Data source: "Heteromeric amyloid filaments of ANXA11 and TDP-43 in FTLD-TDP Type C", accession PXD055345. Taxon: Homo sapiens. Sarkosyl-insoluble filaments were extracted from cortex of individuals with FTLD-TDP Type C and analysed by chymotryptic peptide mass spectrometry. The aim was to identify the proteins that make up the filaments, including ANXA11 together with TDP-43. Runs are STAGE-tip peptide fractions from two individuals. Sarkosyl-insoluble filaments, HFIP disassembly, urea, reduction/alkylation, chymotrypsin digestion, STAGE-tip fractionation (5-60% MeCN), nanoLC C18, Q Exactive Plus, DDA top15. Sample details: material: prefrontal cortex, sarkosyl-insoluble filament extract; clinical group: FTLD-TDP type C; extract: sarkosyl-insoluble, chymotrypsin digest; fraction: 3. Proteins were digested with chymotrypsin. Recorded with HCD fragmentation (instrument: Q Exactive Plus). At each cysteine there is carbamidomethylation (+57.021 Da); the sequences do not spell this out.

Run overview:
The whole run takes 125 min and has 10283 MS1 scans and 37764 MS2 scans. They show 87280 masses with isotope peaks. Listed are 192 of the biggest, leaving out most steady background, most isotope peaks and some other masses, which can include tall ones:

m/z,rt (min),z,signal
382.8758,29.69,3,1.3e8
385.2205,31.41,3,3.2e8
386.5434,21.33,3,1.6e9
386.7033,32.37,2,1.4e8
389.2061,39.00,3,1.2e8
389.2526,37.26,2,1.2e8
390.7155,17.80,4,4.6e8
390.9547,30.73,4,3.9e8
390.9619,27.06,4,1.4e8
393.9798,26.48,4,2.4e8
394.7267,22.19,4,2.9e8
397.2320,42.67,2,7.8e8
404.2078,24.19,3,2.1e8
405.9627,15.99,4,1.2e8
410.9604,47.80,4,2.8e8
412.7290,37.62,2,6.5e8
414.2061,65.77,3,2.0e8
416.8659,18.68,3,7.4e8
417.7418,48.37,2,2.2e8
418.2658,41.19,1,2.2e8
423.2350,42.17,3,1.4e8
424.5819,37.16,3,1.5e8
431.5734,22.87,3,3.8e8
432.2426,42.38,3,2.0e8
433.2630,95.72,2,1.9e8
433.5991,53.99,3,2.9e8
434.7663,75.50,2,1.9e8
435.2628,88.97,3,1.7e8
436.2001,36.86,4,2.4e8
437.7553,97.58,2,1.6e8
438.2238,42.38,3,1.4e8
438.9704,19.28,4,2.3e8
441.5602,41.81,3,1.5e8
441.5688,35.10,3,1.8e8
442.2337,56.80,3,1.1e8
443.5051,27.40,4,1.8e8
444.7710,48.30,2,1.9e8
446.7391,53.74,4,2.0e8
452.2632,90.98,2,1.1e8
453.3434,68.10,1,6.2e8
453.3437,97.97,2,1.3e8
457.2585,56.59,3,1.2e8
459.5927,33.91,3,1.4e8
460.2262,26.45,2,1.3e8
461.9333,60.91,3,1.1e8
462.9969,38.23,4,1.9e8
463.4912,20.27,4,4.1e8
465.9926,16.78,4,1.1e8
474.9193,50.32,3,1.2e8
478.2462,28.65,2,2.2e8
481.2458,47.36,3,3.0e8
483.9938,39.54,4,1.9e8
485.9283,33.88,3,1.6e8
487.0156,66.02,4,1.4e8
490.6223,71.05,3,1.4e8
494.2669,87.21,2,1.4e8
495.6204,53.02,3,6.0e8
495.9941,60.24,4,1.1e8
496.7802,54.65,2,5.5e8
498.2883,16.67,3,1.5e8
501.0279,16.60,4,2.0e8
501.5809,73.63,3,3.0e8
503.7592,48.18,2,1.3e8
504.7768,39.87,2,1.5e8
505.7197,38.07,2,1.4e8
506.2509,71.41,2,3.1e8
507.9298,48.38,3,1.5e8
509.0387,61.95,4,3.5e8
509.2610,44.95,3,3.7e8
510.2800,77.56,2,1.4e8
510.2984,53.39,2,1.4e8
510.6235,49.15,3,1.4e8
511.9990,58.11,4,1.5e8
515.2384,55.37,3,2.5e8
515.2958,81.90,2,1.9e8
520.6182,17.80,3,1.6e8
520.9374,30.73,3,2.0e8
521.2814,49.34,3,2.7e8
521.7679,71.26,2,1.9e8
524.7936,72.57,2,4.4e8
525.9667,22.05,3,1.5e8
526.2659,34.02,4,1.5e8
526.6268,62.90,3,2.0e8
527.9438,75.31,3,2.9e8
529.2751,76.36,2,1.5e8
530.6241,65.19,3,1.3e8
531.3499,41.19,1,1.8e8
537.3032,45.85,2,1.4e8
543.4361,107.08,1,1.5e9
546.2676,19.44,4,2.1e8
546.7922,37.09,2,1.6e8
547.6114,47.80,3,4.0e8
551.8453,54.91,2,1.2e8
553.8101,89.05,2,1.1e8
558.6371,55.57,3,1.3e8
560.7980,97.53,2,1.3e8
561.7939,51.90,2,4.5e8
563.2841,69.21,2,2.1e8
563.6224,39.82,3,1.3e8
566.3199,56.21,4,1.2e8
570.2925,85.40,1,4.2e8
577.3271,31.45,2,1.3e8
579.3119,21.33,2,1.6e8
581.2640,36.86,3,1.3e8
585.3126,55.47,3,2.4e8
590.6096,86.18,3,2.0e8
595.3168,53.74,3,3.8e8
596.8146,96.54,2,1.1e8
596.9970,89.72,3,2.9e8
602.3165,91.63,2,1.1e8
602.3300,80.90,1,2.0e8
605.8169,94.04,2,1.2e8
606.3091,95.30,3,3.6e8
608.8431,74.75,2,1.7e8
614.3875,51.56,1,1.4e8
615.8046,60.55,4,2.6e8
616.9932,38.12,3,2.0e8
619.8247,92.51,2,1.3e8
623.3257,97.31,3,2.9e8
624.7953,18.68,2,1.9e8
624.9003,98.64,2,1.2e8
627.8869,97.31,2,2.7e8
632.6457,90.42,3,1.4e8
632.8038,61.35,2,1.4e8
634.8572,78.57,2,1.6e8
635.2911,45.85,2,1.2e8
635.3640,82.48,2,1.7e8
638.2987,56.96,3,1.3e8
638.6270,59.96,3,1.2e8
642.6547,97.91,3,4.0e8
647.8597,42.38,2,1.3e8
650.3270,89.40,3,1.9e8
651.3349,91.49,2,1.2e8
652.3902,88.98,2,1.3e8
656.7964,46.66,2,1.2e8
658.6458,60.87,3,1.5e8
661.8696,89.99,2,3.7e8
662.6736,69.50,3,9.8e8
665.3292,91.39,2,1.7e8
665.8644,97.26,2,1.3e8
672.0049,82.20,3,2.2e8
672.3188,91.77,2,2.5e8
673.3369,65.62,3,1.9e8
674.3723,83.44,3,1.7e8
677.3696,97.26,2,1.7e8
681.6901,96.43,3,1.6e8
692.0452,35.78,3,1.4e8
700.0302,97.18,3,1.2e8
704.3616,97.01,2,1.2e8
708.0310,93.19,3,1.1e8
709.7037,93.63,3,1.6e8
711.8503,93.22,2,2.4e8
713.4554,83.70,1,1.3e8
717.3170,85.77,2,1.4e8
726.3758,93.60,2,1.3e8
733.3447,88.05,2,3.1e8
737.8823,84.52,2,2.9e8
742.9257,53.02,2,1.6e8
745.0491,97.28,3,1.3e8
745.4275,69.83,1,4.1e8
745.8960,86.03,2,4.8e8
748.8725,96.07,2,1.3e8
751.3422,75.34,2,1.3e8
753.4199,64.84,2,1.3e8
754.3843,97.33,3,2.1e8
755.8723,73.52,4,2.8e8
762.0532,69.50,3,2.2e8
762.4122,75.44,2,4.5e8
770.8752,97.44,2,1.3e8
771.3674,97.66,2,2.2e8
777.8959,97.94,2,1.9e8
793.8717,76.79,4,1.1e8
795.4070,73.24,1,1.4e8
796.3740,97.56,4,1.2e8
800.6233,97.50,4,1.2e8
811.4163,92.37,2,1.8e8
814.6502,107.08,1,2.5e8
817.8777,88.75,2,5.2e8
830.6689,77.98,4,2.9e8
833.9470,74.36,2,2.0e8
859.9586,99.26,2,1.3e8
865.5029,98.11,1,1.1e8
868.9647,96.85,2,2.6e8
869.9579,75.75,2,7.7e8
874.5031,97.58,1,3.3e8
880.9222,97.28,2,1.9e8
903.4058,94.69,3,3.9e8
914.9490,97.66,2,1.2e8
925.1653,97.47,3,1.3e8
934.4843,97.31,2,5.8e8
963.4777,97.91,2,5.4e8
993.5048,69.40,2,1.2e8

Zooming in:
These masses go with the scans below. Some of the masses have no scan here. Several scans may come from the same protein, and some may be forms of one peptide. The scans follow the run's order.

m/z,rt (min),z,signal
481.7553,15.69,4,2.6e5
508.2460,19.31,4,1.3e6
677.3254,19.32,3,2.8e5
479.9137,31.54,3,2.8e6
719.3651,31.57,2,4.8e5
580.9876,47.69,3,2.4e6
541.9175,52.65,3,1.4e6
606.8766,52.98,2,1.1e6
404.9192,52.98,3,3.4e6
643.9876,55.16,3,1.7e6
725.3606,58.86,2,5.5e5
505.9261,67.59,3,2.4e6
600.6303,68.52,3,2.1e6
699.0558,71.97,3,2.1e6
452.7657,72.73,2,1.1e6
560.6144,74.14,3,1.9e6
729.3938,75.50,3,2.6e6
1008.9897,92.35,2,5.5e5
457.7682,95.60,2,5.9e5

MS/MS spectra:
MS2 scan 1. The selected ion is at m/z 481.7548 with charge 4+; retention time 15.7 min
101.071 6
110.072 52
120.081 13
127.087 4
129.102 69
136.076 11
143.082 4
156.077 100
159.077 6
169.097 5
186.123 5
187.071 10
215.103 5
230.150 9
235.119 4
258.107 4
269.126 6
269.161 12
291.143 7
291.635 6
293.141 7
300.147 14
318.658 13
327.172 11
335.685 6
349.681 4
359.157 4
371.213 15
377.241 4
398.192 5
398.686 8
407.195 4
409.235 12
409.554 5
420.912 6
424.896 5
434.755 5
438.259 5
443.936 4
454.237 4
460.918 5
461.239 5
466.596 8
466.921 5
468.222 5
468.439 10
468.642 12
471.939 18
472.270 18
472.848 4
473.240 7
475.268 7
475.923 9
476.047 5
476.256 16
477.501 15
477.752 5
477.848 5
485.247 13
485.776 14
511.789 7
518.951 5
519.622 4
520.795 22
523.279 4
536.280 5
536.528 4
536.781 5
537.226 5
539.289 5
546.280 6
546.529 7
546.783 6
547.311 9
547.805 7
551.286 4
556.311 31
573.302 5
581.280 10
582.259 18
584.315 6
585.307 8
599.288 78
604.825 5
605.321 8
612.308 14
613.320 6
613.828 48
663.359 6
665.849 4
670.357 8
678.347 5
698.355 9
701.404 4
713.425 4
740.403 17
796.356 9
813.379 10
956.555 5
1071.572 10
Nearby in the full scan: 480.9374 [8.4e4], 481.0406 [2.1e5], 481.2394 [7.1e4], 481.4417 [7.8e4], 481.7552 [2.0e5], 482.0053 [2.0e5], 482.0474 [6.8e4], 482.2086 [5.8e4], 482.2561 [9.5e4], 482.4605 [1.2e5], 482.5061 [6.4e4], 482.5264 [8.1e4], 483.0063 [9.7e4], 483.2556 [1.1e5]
Sequence: QREANVDAATKKGNTALH 99%
Protein: Ankyrin-3 (ANK3, Q12955)
Peaks accounted for: 101.071 (a1) | 110.072 (immonium H) | 143.082 (internal AA) | 156.077 (y1) | 159.077 (internal DA-CO) | 186.123 (internal KG) | 187.071 (internal DA) | 215.103 (internal VD) | 230.150 (internal TK) | 258.107 (internal DAA) | 269.161 (y2) | 291.143 (b5-H2O^2+) | 291.635 (b5-NH3^2+) | 300.147 (b5^2+) | 349.681 (b6^2+) | 359.157 (internal DAAT) | 371.213 (y11^3+) | 398.192 (b7-H2O^2+) | 398.686 (b7-NH3^2+) | 407.195 (b7^2+) | 409.554 (y12^3+) | 434.755 (y8^2+) | 468.222 (b4-NH3) | 477.501 (precursor-NH3^4+) | 477.752 (precursor-NH3^4+ iso1) | 485.247 (b4) | 511.789 (y10-H2O^2+) | 520.795 (y10^2+) | 547.311 (y11-H2O^2+) | 547.805 (y11-NH3^2+) | 556.311 (y11^2+) | 581.280 (b5-H2O) | 582.259 (b5-NH3) | 599.288 (b5) | 604.825 (y12-H2O^2+) | 605.321 (y12-NH3^2+) | 612.308 (y6) | 613.828 (y12^2+) | 663.359 (y13^2+) | 670.357 (a6) | 698.355 (b6) | 740.403 (y7) | 796.356 (b7-NH3) | 813.379 (b7)

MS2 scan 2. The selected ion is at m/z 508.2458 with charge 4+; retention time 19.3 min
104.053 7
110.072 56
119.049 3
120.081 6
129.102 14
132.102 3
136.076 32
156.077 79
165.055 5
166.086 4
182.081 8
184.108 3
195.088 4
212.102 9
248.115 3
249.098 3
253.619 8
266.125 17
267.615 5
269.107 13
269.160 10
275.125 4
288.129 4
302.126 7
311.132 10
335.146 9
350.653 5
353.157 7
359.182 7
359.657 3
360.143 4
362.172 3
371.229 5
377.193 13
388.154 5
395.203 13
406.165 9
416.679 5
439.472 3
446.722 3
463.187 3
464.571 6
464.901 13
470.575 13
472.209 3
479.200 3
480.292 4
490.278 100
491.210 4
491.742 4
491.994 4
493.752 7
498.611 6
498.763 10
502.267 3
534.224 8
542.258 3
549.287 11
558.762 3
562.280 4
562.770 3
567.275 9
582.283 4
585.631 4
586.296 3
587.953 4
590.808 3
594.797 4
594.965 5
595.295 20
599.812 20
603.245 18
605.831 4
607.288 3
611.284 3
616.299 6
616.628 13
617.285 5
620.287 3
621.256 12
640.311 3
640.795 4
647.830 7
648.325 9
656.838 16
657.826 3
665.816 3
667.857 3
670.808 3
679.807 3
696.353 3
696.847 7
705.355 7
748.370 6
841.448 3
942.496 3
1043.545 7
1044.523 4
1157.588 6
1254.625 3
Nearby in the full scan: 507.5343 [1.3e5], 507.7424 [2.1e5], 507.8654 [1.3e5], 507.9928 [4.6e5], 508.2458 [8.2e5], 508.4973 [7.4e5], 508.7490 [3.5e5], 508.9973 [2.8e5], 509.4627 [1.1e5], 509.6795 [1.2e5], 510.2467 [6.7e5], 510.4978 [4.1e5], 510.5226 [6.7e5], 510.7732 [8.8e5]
Sequence: MHHGASPNTTNVRGETALH 99%
Protein: Ankyrin-3 (ANK3, Q12955)
Peaks accounted for: 104.053 (immonium M) | 110.072 (immonium H) | 156.077 (y1) | 184.108 (internal PN-CO) | 195.088 (internal HG) | 212.102 (internal PN) | 266.125 (internal HGA) | 267.615 (b5^2+) | 269.107 (b2) | 269.160 (y2) | 275.125 (internal HH) | 302.126 (b6-H2O^2+) | 311.132 (b6^2+) | 350.653 (b7-H2O^2+) | 353.157 (internal HGAS) | 359.657 (b7^2+) | 388.154 (b3-H2O) | 406.165 (b3) | 416.679 (b8^2+) | 463.187 (b4) | 470.575 (y13^3+) | 498.763 (y9^2+) | 534.224 (b5) | 549.287 (y10^2+) | 587.953 (y17^3+) | 590.808 (y11-H2O^2+) | 599.812 (y11^2+) | 603.245 (b6-H2O) | 621.256 (b6) | 647.830 (y12-H2O^2+) | 648.325 (y12-NH3^2+) | 656.838 (y12^2+) | 696.353 (y13-H2O^2+) | 696.847 (y13-NH3^2+) | 705.355 (y13^2+)

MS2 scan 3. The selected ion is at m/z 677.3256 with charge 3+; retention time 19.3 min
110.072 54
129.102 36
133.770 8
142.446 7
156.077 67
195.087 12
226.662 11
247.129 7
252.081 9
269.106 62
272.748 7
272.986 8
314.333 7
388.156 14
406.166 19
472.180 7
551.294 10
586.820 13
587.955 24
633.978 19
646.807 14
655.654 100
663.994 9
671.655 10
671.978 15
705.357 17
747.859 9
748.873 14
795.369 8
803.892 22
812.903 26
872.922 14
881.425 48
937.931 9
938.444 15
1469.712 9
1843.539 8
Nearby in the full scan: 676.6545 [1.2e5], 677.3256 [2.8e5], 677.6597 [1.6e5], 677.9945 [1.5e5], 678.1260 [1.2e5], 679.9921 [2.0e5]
The same neutral mass as scan 2, at another charge and at about the same time. The peaks in common include that scan's b2, b3, y1, y13^2+ and y17^3+.
Sequence: MHHGASPNTTNVRGETALH 90%
Protein: Ankyrin-3 (ANK3, Q12955)
Peaks accounted for: 110.072 (immonium H) | 156.077 (y1) | 195.087 (internal HG) | 269.106 (b2) | 388.156 (b3-H2O) | 406.166 (b3) | 587.955 (y17^3+) | 671.655 (precursor-NH3^3+) | 705.357 (y13^2+) | 748.873 (y14^2+) | 795.369 (b15^2+) | 803.892 (y16-H2O^2+) | 812.903 (y16^2+) | 872.922 (y17-NH3^2+) | 881.425 (b17^2+)

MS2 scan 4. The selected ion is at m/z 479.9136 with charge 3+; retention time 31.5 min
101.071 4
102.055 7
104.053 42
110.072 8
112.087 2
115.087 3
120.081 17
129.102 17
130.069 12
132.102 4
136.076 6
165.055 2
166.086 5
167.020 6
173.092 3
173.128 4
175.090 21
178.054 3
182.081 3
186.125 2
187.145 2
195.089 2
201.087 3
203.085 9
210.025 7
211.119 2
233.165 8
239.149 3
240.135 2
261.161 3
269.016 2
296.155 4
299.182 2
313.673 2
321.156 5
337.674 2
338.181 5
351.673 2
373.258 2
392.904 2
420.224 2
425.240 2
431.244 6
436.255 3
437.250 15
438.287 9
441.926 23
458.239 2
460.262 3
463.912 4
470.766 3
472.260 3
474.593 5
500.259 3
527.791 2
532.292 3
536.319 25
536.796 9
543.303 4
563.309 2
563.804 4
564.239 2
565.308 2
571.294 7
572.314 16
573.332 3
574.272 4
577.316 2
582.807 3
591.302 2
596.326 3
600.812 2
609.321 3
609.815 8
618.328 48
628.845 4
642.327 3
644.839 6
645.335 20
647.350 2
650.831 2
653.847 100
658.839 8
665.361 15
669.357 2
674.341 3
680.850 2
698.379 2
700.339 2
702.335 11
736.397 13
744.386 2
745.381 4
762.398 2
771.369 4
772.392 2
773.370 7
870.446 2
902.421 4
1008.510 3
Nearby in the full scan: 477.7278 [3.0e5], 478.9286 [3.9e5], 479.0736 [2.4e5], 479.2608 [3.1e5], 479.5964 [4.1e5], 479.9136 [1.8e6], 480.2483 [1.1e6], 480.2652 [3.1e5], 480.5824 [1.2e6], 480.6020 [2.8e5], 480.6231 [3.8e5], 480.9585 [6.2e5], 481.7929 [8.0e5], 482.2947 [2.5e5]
Sequence: MAARSGQAEVVRY 99%
Protein: Ankyrin-3 (ANK3, Q12955)
Peaks accounted for: 101.071 (immonium Q) | 102.055 (immonium E) | 104.053 (immonium M) | 112.087 (immonium R-NH3) | 136.076 (immonium Y) | 173.092 (internal AE-CO) | 175.090 (a2) | 182.081 (y1) | 201.087 (internal AE) | 203.085 (b2) | 299.182 (internal AAR) | 321.156 (y2-NH3) | 338.181 (y2) | 351.673 (b7^2+) | 420.224 (y3-NH3) | 437.250 (y3) | 536.319 (y4) | 574.272 (b6) | 582.807 (y10^2+) | 609.321 (y11-H2O^2+) | 609.815 (y11-NH3^2+) | 618.328 (y11^2+) | 644.839 (y12-H2O^2+) | 645.335 (y12-NH3^2+) | 647.350 (y5-H2O) | 653.847 (y12^2+) | 665.361 (y5) | 674.341 (a7) | 702.335 (b7) | 736.397 (y6) | 745.381 (a8) | 773.370 (b8) | 902.421 (b9) | 1008.510 (y9)

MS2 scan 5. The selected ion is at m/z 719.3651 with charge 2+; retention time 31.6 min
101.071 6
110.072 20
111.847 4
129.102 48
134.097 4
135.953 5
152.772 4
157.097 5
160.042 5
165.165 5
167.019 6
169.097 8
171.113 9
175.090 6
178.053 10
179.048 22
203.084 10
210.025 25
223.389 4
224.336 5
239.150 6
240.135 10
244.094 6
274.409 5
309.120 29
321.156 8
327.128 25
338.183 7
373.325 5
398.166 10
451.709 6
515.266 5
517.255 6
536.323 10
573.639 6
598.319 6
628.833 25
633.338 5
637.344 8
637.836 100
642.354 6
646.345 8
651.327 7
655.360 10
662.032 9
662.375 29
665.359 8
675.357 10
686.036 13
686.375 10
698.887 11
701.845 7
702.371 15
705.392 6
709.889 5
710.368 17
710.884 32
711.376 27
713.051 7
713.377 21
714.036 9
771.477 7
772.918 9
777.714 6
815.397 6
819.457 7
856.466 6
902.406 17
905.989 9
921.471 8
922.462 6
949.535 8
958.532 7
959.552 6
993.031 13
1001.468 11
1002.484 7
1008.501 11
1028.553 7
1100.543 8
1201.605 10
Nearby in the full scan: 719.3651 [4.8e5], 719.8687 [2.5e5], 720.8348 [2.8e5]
The same neutral mass as scan 4, at another charge and at about the same time. Recurring here: scan 4's b2, b9, y2, y4, y5 and y9.
Sequence: MAARSGQAEVVRY 99%
Protein: Ankyrin-3 (ANK3, Q12955)
Peaks accounted for: 101.071 (immonium Q) | 175.090 (a2) | 203.084 (b2) | 321.156 (y2-NH3) | 338.183 (y2) | 451.709 (b9^2+) | 517.255 (b5) | 536.323 (y4) | 628.833 (b12^2+) | 665.359 (y5) | 710.368 (precursor-H2O^2+) | 902.406 (b9) | 921.471 (y8) | 1001.468 (b10) | 1008.501 (y9) | 1100.543 (b11)

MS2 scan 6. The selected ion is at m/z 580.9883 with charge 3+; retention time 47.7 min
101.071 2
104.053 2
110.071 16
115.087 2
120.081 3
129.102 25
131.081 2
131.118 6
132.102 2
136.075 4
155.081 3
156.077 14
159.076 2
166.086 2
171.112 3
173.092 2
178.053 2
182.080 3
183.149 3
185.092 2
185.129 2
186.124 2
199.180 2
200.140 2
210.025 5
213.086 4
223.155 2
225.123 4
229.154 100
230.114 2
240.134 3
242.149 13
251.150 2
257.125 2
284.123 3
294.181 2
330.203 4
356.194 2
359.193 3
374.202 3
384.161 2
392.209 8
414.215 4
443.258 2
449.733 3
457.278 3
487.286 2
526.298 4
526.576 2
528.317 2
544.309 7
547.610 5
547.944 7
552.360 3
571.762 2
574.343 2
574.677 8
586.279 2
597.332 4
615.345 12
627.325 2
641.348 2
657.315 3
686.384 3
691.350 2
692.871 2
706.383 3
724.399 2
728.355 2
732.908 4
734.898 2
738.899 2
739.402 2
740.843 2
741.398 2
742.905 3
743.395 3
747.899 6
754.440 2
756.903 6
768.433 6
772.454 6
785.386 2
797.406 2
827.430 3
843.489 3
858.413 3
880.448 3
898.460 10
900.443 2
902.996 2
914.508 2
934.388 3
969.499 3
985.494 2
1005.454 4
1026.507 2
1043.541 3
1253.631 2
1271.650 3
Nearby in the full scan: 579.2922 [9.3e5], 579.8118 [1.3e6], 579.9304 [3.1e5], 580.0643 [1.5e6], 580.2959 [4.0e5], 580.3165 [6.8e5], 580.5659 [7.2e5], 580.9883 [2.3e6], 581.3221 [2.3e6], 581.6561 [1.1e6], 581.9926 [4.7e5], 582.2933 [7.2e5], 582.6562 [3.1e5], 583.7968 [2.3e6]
Sequence: LQKSASPDAAGKSGLTPL 99%
Protein: Ankyrin-3 (ANK3, Q12955)
Peaks accounted for: 101.071 (immonium Q) | 131.081 (internal SA-CO) | 132.102 (y1) | 159.076 (internal SA) | 171.112 (internal GL) | 185.092 (internal SP) | 186.124 (internal GK) | 213.086 (internal PD) | 225.123 (b2-NH3) | 229.154 (y2) | 242.149 (b2) | 284.123 (internal PDA) | 330.203 (y3) | 359.193 (internal SGLT) | 374.202 (internal KSAS) | 414.215 (b8^2+) | 449.733 (b9^2+) | 457.278 (b4) | 528.317 (b5) | 597.332 (b6-H2O) | 615.345 (b6) | 706.383 (b15^2+) | 741.398 (y16-H2O^2+) | 747.899 (b16-H2O^2+) | 754.440 (y8-H2O) | 756.903 (b16^2+) | 772.454 (y8) | 827.430 (b8) | 843.489 (y9) | 880.448 (b9-H2O) | 898.460 (b9) | 969.499 (b10) | 1026.507 (b11)

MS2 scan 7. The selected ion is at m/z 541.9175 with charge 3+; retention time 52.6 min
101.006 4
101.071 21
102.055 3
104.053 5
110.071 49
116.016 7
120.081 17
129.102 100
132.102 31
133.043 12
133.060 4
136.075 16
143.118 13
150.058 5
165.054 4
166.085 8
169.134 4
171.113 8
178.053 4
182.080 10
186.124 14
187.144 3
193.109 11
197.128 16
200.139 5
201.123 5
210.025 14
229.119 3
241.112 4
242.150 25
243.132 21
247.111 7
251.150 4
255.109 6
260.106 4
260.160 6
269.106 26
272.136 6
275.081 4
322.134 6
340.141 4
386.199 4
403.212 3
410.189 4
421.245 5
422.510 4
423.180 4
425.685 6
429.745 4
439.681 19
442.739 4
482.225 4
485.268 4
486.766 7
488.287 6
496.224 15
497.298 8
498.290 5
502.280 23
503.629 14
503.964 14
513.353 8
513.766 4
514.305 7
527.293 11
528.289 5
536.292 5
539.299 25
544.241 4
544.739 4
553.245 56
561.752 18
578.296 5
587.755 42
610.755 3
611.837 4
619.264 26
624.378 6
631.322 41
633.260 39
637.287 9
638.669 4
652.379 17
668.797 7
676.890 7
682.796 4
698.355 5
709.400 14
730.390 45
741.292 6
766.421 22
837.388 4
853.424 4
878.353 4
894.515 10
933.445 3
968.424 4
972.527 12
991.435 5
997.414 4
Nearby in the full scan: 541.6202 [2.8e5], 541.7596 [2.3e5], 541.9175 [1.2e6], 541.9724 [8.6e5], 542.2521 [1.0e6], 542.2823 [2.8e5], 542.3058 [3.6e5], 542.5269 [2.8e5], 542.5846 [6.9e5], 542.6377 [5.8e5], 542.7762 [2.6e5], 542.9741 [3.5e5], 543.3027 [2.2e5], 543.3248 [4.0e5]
Sequence: HMATQGDHLNCVQL 99%
Protein: Ankyrin-3 (ANK3, Q12955)
Peaks accounted for: 101.071 (immonium Q) | 104.053 (immonium M) | 110.071 (immonium H) | 132.102 (y1) | 133.043 (immonium C(cam)) | 241.112 (a2) | 242.150 (y2-H2O) | 243.132 (y2-NH3) | 260.160 (y2) | 269.106 (b2) | 322.134 (b3-H2O) | 340.141 (b3) | 423.180 (b4-H2O) | 439.681 (b8^2+) | 496.224 (b9^2+) | 544.241 (b10-H2O^2+) | 544.739 (b10-H2O^2+ iso1) | 553.245 (b10^2+) | 633.260 (b11^2+) | 682.796 (b12^2+) | 741.292 (b7) | 878.353 (b8) | 991.435 (b9)

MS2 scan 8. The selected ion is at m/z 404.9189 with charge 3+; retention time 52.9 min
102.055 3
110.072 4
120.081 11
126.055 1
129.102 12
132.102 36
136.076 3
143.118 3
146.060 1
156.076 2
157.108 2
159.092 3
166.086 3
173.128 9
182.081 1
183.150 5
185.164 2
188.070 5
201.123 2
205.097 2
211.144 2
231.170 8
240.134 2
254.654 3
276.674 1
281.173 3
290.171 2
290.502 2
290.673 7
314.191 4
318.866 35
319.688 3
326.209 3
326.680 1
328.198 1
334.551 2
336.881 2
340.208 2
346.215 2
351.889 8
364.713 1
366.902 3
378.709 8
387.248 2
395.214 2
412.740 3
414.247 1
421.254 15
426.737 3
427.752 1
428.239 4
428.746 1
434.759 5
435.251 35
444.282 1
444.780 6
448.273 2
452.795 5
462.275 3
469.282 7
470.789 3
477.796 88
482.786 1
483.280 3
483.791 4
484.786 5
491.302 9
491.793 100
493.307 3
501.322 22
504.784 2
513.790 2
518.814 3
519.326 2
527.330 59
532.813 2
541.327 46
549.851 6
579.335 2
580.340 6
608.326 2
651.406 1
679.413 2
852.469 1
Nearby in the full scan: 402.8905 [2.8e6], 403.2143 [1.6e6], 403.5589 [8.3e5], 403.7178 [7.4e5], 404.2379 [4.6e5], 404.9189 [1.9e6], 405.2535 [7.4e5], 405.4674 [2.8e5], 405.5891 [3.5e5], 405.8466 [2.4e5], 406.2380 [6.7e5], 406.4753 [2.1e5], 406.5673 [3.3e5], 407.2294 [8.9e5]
Sequence: RGKERELIVL 99%
Protein: Ankyrin-3 (ANK3, Q12955)
Peaks accounted for: 102.055 (immonium E) | 132.102 (y1) | 231.170 (y2) | 314.191 (b5^2+) | 378.709 (b6^2+) | 414.247 (internal KER) | 426.737 (b7-NH3^2+) | 427.752 (y7-NH3^2+) | 435.251 (b7^2+) | 482.786 (b8-H2O^2+) | 483.280 (b8-NH3^2+) | 491.793 (b8^2+) | 532.813 (b9-NH3^2+) | 541.327 (b9^2+) | 852.469 (b7-NH3)

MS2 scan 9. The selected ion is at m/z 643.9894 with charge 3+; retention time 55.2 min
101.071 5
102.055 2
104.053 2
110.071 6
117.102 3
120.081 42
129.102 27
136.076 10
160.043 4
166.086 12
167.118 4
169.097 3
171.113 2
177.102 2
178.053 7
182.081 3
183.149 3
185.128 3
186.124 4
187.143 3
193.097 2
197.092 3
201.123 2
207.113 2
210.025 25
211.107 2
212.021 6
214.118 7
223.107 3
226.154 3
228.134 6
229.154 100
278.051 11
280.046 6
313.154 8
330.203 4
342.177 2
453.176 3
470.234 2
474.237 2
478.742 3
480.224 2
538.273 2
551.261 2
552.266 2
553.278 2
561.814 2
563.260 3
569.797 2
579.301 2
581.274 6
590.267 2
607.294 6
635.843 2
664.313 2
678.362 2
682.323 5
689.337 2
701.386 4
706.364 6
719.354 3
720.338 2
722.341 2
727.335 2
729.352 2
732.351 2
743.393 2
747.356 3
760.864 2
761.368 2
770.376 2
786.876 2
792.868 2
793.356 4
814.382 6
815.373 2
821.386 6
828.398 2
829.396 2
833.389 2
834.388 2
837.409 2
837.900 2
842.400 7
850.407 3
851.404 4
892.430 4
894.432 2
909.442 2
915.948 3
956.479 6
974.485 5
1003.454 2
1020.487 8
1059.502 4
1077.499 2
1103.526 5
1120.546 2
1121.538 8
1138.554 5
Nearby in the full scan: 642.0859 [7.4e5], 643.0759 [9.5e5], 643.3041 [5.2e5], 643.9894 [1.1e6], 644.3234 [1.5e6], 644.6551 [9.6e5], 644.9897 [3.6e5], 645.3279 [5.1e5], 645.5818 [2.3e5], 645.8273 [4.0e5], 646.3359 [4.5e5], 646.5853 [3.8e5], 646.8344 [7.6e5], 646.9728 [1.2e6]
Sequence: VNQGAHVDAQTKMGYTPL 99%
Protein: Ankyrin-3 (ANK3, Q12955)
Peaks accounted for: 101.071 (immonium Q) | 104.053 (immonium M) | 110.071 (immonium H) | 136.076 (immonium Y) | 186.124 (a2) | 197.092 (b2-NH3) | 214.118 (b2) | 229.154 (y2) | 330.203 (y3) | 342.177 (b3) | 470.234 (b5) | 480.224 (internal KMGY) | 552.266 (b11-H2O^2+) | 579.301 (a6) | 590.267 (b6-NH3) | 607.294 (b6) | 682.323 (b13-NH3^2+) | 689.337 (b7-NH3) | 706.364 (b7) | 719.354 (b14^2+) | 722.341 (y13-NH3^2+) | 821.386 (b8) | 842.400 (b16-H2O^2+) | 850.407 (y16-NH3^2+) | 851.404 (b16^2+) | 892.430 (b9) | 915.948 (y17^2+) | 1003.454 (b10-NH3) | 1020.487 (b10) | 1103.526 (b11-H2O) | 1121.538 (b11)

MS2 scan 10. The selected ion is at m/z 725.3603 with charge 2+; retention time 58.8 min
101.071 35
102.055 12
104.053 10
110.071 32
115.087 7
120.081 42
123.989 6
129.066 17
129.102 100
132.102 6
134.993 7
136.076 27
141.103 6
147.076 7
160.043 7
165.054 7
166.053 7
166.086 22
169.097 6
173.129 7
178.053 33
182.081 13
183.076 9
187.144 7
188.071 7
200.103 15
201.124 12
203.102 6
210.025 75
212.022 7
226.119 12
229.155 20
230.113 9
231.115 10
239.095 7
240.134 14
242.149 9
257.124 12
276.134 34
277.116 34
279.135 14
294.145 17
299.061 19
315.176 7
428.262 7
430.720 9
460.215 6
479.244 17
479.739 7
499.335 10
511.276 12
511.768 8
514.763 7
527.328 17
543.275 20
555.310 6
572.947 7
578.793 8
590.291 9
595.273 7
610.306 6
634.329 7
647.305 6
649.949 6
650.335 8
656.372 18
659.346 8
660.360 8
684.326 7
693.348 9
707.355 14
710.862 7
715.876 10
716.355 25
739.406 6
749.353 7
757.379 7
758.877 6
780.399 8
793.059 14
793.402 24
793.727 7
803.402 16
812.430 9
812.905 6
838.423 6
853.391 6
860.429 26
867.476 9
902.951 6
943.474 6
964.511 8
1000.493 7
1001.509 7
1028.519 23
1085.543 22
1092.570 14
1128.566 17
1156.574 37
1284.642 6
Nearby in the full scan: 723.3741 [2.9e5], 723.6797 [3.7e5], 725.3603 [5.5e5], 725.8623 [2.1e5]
Sequence: ASRLVEM(ox)GPAGAQF 99%
Protein: Ankyrin-3 (ANK3, Q12955)
Peaks accounted for: 101.071 (immonium Q) | 102.055 (immonium E) | 104.053 (immonium M) | 120.081 (immonium F) | 166.086 (y1) | 200.103 (internal AGA) | 226.119 (internal GPA) | 257.124 (internal GAQ) | 276.134 (y2-H2O) | 277.116 (y2-NH3) | 294.145 (y2) | 315.176 (b3) | 428.262 (b4) | 430.720 (b8^2+) | 479.244 (b9^2+) | 499.335 (a5) | 514.763 (b10^2+) | 527.328 (b5) | 543.275 (b11^2+) | 578.793 (b12^2+) | 590.291 (y6) | 647.305 (y7) | 656.372 (b6) | 716.355 (precursor-H2O^2+) | 739.406 (b7-CH4SO) | 803.402 (b7) | 860.429 (b8) | 1028.519 (b10) | 1085.543 (b11) | 1156.574 (b12) | 1284.642 (b13)

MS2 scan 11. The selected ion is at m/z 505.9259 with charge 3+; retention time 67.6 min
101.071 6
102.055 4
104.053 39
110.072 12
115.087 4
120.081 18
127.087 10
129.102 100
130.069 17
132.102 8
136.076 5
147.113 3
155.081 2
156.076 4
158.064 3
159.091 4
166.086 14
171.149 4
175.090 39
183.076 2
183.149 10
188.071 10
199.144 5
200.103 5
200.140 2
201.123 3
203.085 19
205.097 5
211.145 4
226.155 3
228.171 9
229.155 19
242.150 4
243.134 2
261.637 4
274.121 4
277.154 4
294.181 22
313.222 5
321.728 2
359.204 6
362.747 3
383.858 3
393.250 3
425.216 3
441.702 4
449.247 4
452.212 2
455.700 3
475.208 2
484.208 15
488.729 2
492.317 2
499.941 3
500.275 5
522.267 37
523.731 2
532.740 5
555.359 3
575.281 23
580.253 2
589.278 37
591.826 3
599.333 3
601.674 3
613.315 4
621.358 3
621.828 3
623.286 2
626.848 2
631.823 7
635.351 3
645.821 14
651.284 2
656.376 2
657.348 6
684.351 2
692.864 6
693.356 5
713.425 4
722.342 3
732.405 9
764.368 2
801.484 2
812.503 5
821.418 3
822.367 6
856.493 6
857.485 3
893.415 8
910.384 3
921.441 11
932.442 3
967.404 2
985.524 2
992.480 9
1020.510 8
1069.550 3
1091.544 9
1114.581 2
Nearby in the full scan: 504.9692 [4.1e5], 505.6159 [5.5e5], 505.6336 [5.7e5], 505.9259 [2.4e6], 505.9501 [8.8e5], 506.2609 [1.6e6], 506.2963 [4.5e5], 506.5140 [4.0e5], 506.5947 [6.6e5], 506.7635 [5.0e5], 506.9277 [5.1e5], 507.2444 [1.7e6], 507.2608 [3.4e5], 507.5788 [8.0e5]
Sequence: MAAQENHLEVVKF 99%
Protein: Ankyrin-3 (ANK3, Q12955) (or a close relative)
Peaks accounted for: 101.071 (immonium Q) | 102.055 (immonium E) | 104.053 (immonium M) | 110.072 (immonium H) | 120.081 (immonium F) | 166.086 (y1) | 175.090 (a2) | 203.085 (b2) | 274.121 (b3) | 277.154 (y2-NH3) | 294.181 (y2) | 393.250 (y3) | 492.317 (y4) | 613.315 (y10-NH3^2+) | 621.358 (y5) | 621.828 (y10^2+) | 657.348 (y11^2+) | 684.351 (y12-NH3^2+) | 692.864 (y12^2+) | 1114.581 (y9)
Probable second peptide in the scan: RHDGYGSHGPLLPLPSRY (4+), giving 425.216 (y3) | 522.267 (y4) | 635.351 (y5) | 732.405 (y6)

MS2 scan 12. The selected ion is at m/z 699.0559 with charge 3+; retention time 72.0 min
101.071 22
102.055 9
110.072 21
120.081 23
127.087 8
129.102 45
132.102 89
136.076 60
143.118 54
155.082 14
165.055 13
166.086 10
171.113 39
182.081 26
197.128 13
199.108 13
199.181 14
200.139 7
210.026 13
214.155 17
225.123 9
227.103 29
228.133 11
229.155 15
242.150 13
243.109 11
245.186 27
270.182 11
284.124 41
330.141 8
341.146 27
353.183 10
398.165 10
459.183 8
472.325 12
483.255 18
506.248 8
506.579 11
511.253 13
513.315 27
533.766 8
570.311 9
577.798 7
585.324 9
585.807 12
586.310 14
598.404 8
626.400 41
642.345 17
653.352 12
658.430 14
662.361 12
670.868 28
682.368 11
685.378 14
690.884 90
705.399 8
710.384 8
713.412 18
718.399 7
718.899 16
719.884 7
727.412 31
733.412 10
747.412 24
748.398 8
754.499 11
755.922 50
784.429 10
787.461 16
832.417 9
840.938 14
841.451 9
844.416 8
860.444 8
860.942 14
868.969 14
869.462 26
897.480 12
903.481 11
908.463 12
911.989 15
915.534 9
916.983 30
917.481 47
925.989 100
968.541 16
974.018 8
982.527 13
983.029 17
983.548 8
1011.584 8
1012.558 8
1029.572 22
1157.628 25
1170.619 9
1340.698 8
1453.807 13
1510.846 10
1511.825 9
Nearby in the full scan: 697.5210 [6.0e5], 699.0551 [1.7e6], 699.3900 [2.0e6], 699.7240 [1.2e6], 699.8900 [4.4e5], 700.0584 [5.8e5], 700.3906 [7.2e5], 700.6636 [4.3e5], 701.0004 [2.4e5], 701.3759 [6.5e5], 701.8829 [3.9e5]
Sequence: AVVSRIKQESNQIGPEGGIL 99%
Protein: Ankyrin-3 (ANK3, Q12955)
Peaks accounted for: 101.071 (immonium Q) | 102.055 (immonium E) | 127.087 (internal GP-CO) | 132.102 (y1) | 143.118 (a2) | 155.082 (internal GP) | 171.113 (b2) | 199.108 (internal PE-CO) | 214.155 (internal QI-CO) | 227.103 (internal PE) | 228.133 (internal GGI) | 242.150 (internal QI) | 243.109 (internal NQ) | 245.186 (y2) | 270.182 (b3) | 284.124 (internal GPE) | 330.141 (internal SNQ) | 341.146 (internal GPEG) | 459.183 (internal QESN) | 513.315 (b5) | 585.324 (y6) | 598.404 (a6) | 626.400 (b6) | 642.345 (y7) | 662.361 (b12-NH3^2+) | 670.868 (b12^2+) | 718.399 (b13-H2O^2+) | 718.899 (b13-NH3^2+) | 727.412 (b13^2+) | 747.412 (b14-NH3^2+) | 754.499 (b7) | 755.922 (b14^2+) | 868.969 (b16^2+) | 897.480 (b17^2+) | 916.983 (b18-H2O^2+) | 917.481 (b18-NH3^2+) | 925.989 (b18^2+) | 974.018 (b19-NH3^2+) | 982.527 (b19^2+) | 983.029 (b19^2+ iso1) | 1012.558 (y19^2+) | 1453.807 (b13) | 1510.846 (b14)

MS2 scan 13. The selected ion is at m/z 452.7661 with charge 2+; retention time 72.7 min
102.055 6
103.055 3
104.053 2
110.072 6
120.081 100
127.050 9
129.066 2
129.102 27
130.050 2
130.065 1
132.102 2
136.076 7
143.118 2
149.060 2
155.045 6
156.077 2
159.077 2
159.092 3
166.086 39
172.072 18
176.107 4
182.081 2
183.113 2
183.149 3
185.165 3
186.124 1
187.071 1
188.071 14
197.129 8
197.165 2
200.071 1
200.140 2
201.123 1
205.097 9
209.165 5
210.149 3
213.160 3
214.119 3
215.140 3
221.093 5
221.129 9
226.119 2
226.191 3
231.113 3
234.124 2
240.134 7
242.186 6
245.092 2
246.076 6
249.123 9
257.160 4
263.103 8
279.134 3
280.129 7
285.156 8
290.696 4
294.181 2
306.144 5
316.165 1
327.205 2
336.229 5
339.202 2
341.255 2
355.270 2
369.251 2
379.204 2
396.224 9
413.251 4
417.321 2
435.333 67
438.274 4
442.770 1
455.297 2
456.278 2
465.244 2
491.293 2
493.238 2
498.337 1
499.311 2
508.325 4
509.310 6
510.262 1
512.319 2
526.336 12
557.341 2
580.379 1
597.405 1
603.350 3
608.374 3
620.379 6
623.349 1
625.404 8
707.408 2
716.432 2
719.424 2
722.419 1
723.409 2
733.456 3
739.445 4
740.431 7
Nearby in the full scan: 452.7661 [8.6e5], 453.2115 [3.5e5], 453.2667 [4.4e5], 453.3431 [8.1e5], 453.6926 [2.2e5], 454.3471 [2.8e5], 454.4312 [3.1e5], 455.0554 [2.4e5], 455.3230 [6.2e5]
Sequence: GNIKIVNF 99%
Protein: Ankyrin-3 (ANK3, Q12955)
Peaks accounted for: 120.081 (immonium F) | 155.045 (b2-NH3) | 166.086 (y1) | 172.072 (b2) | 185.165 (internal IV-CO) | 186.124 (internal VN-CO) | 213.160 (internal IV) | 214.119 (internal VN) | 242.186 (internal IK) | 257.160 (a3) | 263.103 (y2-NH3) | 280.129 (y2) | 285.156 (b3) | 327.205 (internal IVN) | 341.255 (internal KIV) | 355.270 (internal IKI) | 396.224 (b4-NH3) | 413.251 (b4) | 455.297 (internal KIVN) | 498.337 (a5) | 508.325 (b5-H2O) | 509.310 (b5-NH3) | 526.336 (b5) | 597.405 (a6) | 603.350 (y5-NH3) | 608.374 (b6-NH3) | 620.379 (y5) | 625.404 (b6) | 716.432 (y6-NH3) | 722.419 (b7-NH3) | 733.456 (y6) | 739.445 (b7)

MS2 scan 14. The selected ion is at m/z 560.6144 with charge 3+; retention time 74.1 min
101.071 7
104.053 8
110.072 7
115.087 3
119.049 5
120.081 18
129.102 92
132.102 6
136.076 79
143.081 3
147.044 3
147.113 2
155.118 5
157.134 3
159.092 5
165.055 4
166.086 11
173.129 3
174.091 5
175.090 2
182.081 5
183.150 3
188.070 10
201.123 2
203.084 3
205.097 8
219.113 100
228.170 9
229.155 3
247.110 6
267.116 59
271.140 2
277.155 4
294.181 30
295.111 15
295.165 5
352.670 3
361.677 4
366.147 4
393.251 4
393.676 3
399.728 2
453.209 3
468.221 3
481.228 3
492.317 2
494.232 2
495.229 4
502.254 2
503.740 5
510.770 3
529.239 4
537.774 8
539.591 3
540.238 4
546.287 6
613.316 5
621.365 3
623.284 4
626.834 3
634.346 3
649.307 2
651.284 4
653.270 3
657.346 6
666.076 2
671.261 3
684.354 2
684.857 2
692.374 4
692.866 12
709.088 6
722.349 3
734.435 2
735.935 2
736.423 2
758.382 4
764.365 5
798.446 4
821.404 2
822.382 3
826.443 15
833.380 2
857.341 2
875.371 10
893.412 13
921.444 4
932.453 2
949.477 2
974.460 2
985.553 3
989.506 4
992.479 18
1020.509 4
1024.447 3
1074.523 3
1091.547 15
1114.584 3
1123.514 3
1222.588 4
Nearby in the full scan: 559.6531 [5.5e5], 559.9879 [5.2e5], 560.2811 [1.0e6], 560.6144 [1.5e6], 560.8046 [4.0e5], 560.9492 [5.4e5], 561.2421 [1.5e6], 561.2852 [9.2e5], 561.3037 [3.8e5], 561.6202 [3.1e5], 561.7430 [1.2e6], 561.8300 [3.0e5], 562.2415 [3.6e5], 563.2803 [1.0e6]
Sequence: YMAAQENHLEVVKF with an M+1 precursor 99%
Protein: Ankyrin-3 (ANK3, Q12955) (or a close relative)
Peaks accounted for: 101.071 (immonium Q) | 104.053 (immonium M) | 110.072 (immonium H) | 120.081 (immonium F) | 136.076 (immonium Y) | 166.086 (y1) | 267.116 (a2) | 271.140 (internal AAQ) | 277.155 (y2-NH3) | 294.181 (y2) | 295.111 (b2) | 366.147 (b3) | 393.251 (y3) | 492.317 (y4) | 494.232 (internal ENHL) | 613.316 (y10-NH3^2+) | 621.365 (y5) | 657.346 (y11^2+) | 684.354 (y12-NH3^2+) | 684.857 (y12-NH3^2+ iso1) | 692.866 (y12^2+) | 734.435 (y6) | 758.382 (y13^2+) | 985.553 (y8) | 1114.584 (y9)

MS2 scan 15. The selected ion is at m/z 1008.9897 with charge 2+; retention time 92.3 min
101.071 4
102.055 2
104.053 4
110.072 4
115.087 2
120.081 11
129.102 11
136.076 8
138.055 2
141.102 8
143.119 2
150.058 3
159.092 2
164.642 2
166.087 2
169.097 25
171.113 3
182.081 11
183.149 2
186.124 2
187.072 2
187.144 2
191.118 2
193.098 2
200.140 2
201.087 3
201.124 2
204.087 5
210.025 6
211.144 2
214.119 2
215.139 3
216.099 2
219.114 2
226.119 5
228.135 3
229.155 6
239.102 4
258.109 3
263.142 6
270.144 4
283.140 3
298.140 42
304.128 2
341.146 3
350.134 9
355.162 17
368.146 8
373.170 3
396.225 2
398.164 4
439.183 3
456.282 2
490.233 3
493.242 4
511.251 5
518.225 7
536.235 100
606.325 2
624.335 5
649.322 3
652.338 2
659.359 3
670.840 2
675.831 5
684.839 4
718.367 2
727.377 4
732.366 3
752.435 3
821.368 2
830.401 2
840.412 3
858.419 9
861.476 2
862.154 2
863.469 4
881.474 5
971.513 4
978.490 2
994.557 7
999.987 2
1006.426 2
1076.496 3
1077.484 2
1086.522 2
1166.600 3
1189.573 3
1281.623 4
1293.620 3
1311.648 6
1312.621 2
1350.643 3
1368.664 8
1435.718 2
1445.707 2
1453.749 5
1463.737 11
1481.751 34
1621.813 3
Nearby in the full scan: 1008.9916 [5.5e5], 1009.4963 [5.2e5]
Sequence: LGPQDLKELGDDSLPAEGY 99%
Protein: Ankyrin-3 (ANK3, Q12955)
Peaks accounted for: 101.071 (immonium Q) | 102.055 (immonium E) | 136.076 (immonium Y) | 141.102 (internal PA-CO) | 143.119 (a2) | 169.097 (internal PA) | 171.113 (b2) | 182.081 (y1) | 183.149 (internal LP-CO) | 187.072 (internal EG) | 201.087 (internal AE) | 201.124 (internal SL) | 211.144 (internal LP) | 226.119 (internal PQ) | 239.102 (y2) | 258.109 (internal AEG) | 283.140 (internal GPQ) | 298.140 (internal PAE) | 341.146 (internal PQD) | 350.134 (y3-H2O) | 355.162 (internal PAEG) | 368.146 (y3) | 396.225 (b4) | 398.164 (internal GPQD) | 439.183 (y4) | 493.242 (b5-H2O) | 511.251 (b5) | 518.225 (y5-H2O) | 536.235 (y5) | 606.325 (b6-H2O) | 624.335 (b6) | 649.322 (y6) | 675.831 (b13-H2O^2+) | 684.839 (b13^2+) | 732.366 (b14-H2O^2+) | 752.435 (b7) | 863.469 (b8-H2O) | 881.474 (b8) | 994.557 (b9) | 999.987 (precursor-H2O^2+) | 1166.600 (b11) | 1281.623 (b12) | 1350.643 (b13-H2O) | 1368.664 (b13) | 1453.749 (a14) | 1463.737 (b14-H2O) | 1481.751 (b14)

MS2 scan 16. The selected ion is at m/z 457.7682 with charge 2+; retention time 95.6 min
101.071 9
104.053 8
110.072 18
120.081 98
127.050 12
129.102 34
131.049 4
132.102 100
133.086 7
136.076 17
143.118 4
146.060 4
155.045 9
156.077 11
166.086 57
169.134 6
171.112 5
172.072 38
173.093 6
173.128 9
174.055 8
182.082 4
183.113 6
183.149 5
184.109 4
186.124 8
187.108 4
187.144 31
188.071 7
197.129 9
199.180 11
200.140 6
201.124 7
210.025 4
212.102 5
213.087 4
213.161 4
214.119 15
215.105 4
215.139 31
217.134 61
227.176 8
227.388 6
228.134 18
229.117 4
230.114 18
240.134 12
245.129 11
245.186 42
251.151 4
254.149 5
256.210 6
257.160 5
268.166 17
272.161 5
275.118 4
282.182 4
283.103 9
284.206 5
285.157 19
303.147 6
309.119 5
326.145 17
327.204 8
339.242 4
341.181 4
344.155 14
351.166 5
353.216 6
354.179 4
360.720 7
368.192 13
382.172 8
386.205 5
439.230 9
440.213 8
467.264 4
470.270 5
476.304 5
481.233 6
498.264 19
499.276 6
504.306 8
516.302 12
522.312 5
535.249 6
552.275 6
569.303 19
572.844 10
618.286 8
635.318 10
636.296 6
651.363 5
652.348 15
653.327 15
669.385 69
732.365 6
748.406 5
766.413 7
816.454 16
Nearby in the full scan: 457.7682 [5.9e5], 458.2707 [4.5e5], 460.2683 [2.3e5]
Sequence: GNINVATLL 95%
Protein: Ankyrin-3 (ANK3, Q12955)
Peaks accounted for: 132.102 (y1) | 155.045 (b2-NH3) | 172.072 (b2) | 227.176 (y2-H2O) | 245.186 (y2) | 254.149 (internal VAT-H2O) | 257.160 (a3) | 272.161 (internal VAT) | 285.157 (b3) | 327.204 (internal INV) | 382.172 (b4-NH3) | 386.205 (internal NVAT) | 470.270 (a5) | 498.264 (b5) | 552.275 (b6-NH3) | 569.303 (b6) | 653.327 (b7-NH3) | 766.413 (b8-NH3)

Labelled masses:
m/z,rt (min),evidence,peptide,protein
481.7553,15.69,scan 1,QREANVDAATKKGNTALH,ANK3
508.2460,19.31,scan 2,MHHGASPNTTNVRGETALH,ANK3
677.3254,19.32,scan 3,MHHGASPNTTNVRGETALH,ANK3
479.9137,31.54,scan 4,MAARSGQAEVVRY,ANK3
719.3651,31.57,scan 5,MAARSGQAEVVRY,ANK3
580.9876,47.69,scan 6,LQKSASPDAAGKSGLTPL,ANK3
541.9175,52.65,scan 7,HMATQGDHLNCVQL,ANK3
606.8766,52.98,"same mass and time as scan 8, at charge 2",RGKERELIVL,ANK3
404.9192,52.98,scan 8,RGKERELIVL,ANK3
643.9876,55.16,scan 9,VNQGAHVDAQTKMGYTPL,ANK3
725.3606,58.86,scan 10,ASRLVEM(ox)GPAGAQF,ANK3
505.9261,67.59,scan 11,MAAQENHLEVVKF,ANK3 (or a close relative)
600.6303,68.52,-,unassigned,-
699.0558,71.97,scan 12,AVVSRIKQESNQIGPEGGIL,ANK3
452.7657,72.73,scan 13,GNIKIVNF,ANK3
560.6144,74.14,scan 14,YMAAQENHLEVVKF with an M+1 precursor,ANK3 (or a close relative)
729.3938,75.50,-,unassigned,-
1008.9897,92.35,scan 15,LGPQDLKELGDDSLPAEGY,ANK3
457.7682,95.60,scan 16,GNINVATLL,ANK3

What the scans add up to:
- Scans 1, 2, 3, 4, 5, 6, 7, 8, 9, 10, 11, 12, 13, 14, 15 and 16: 14 peptides of Ankyrin-3 (ANK3, Q12955). These scans cover residues 95-112, 145-158, 246-254, 339-352, 453-484, 585-602, 717-734, 741-748, 884-902, 1043-1056, 1071-1080 and 1135-1154 of its 4377 residues. 2 of the peptides could also come from a close relative.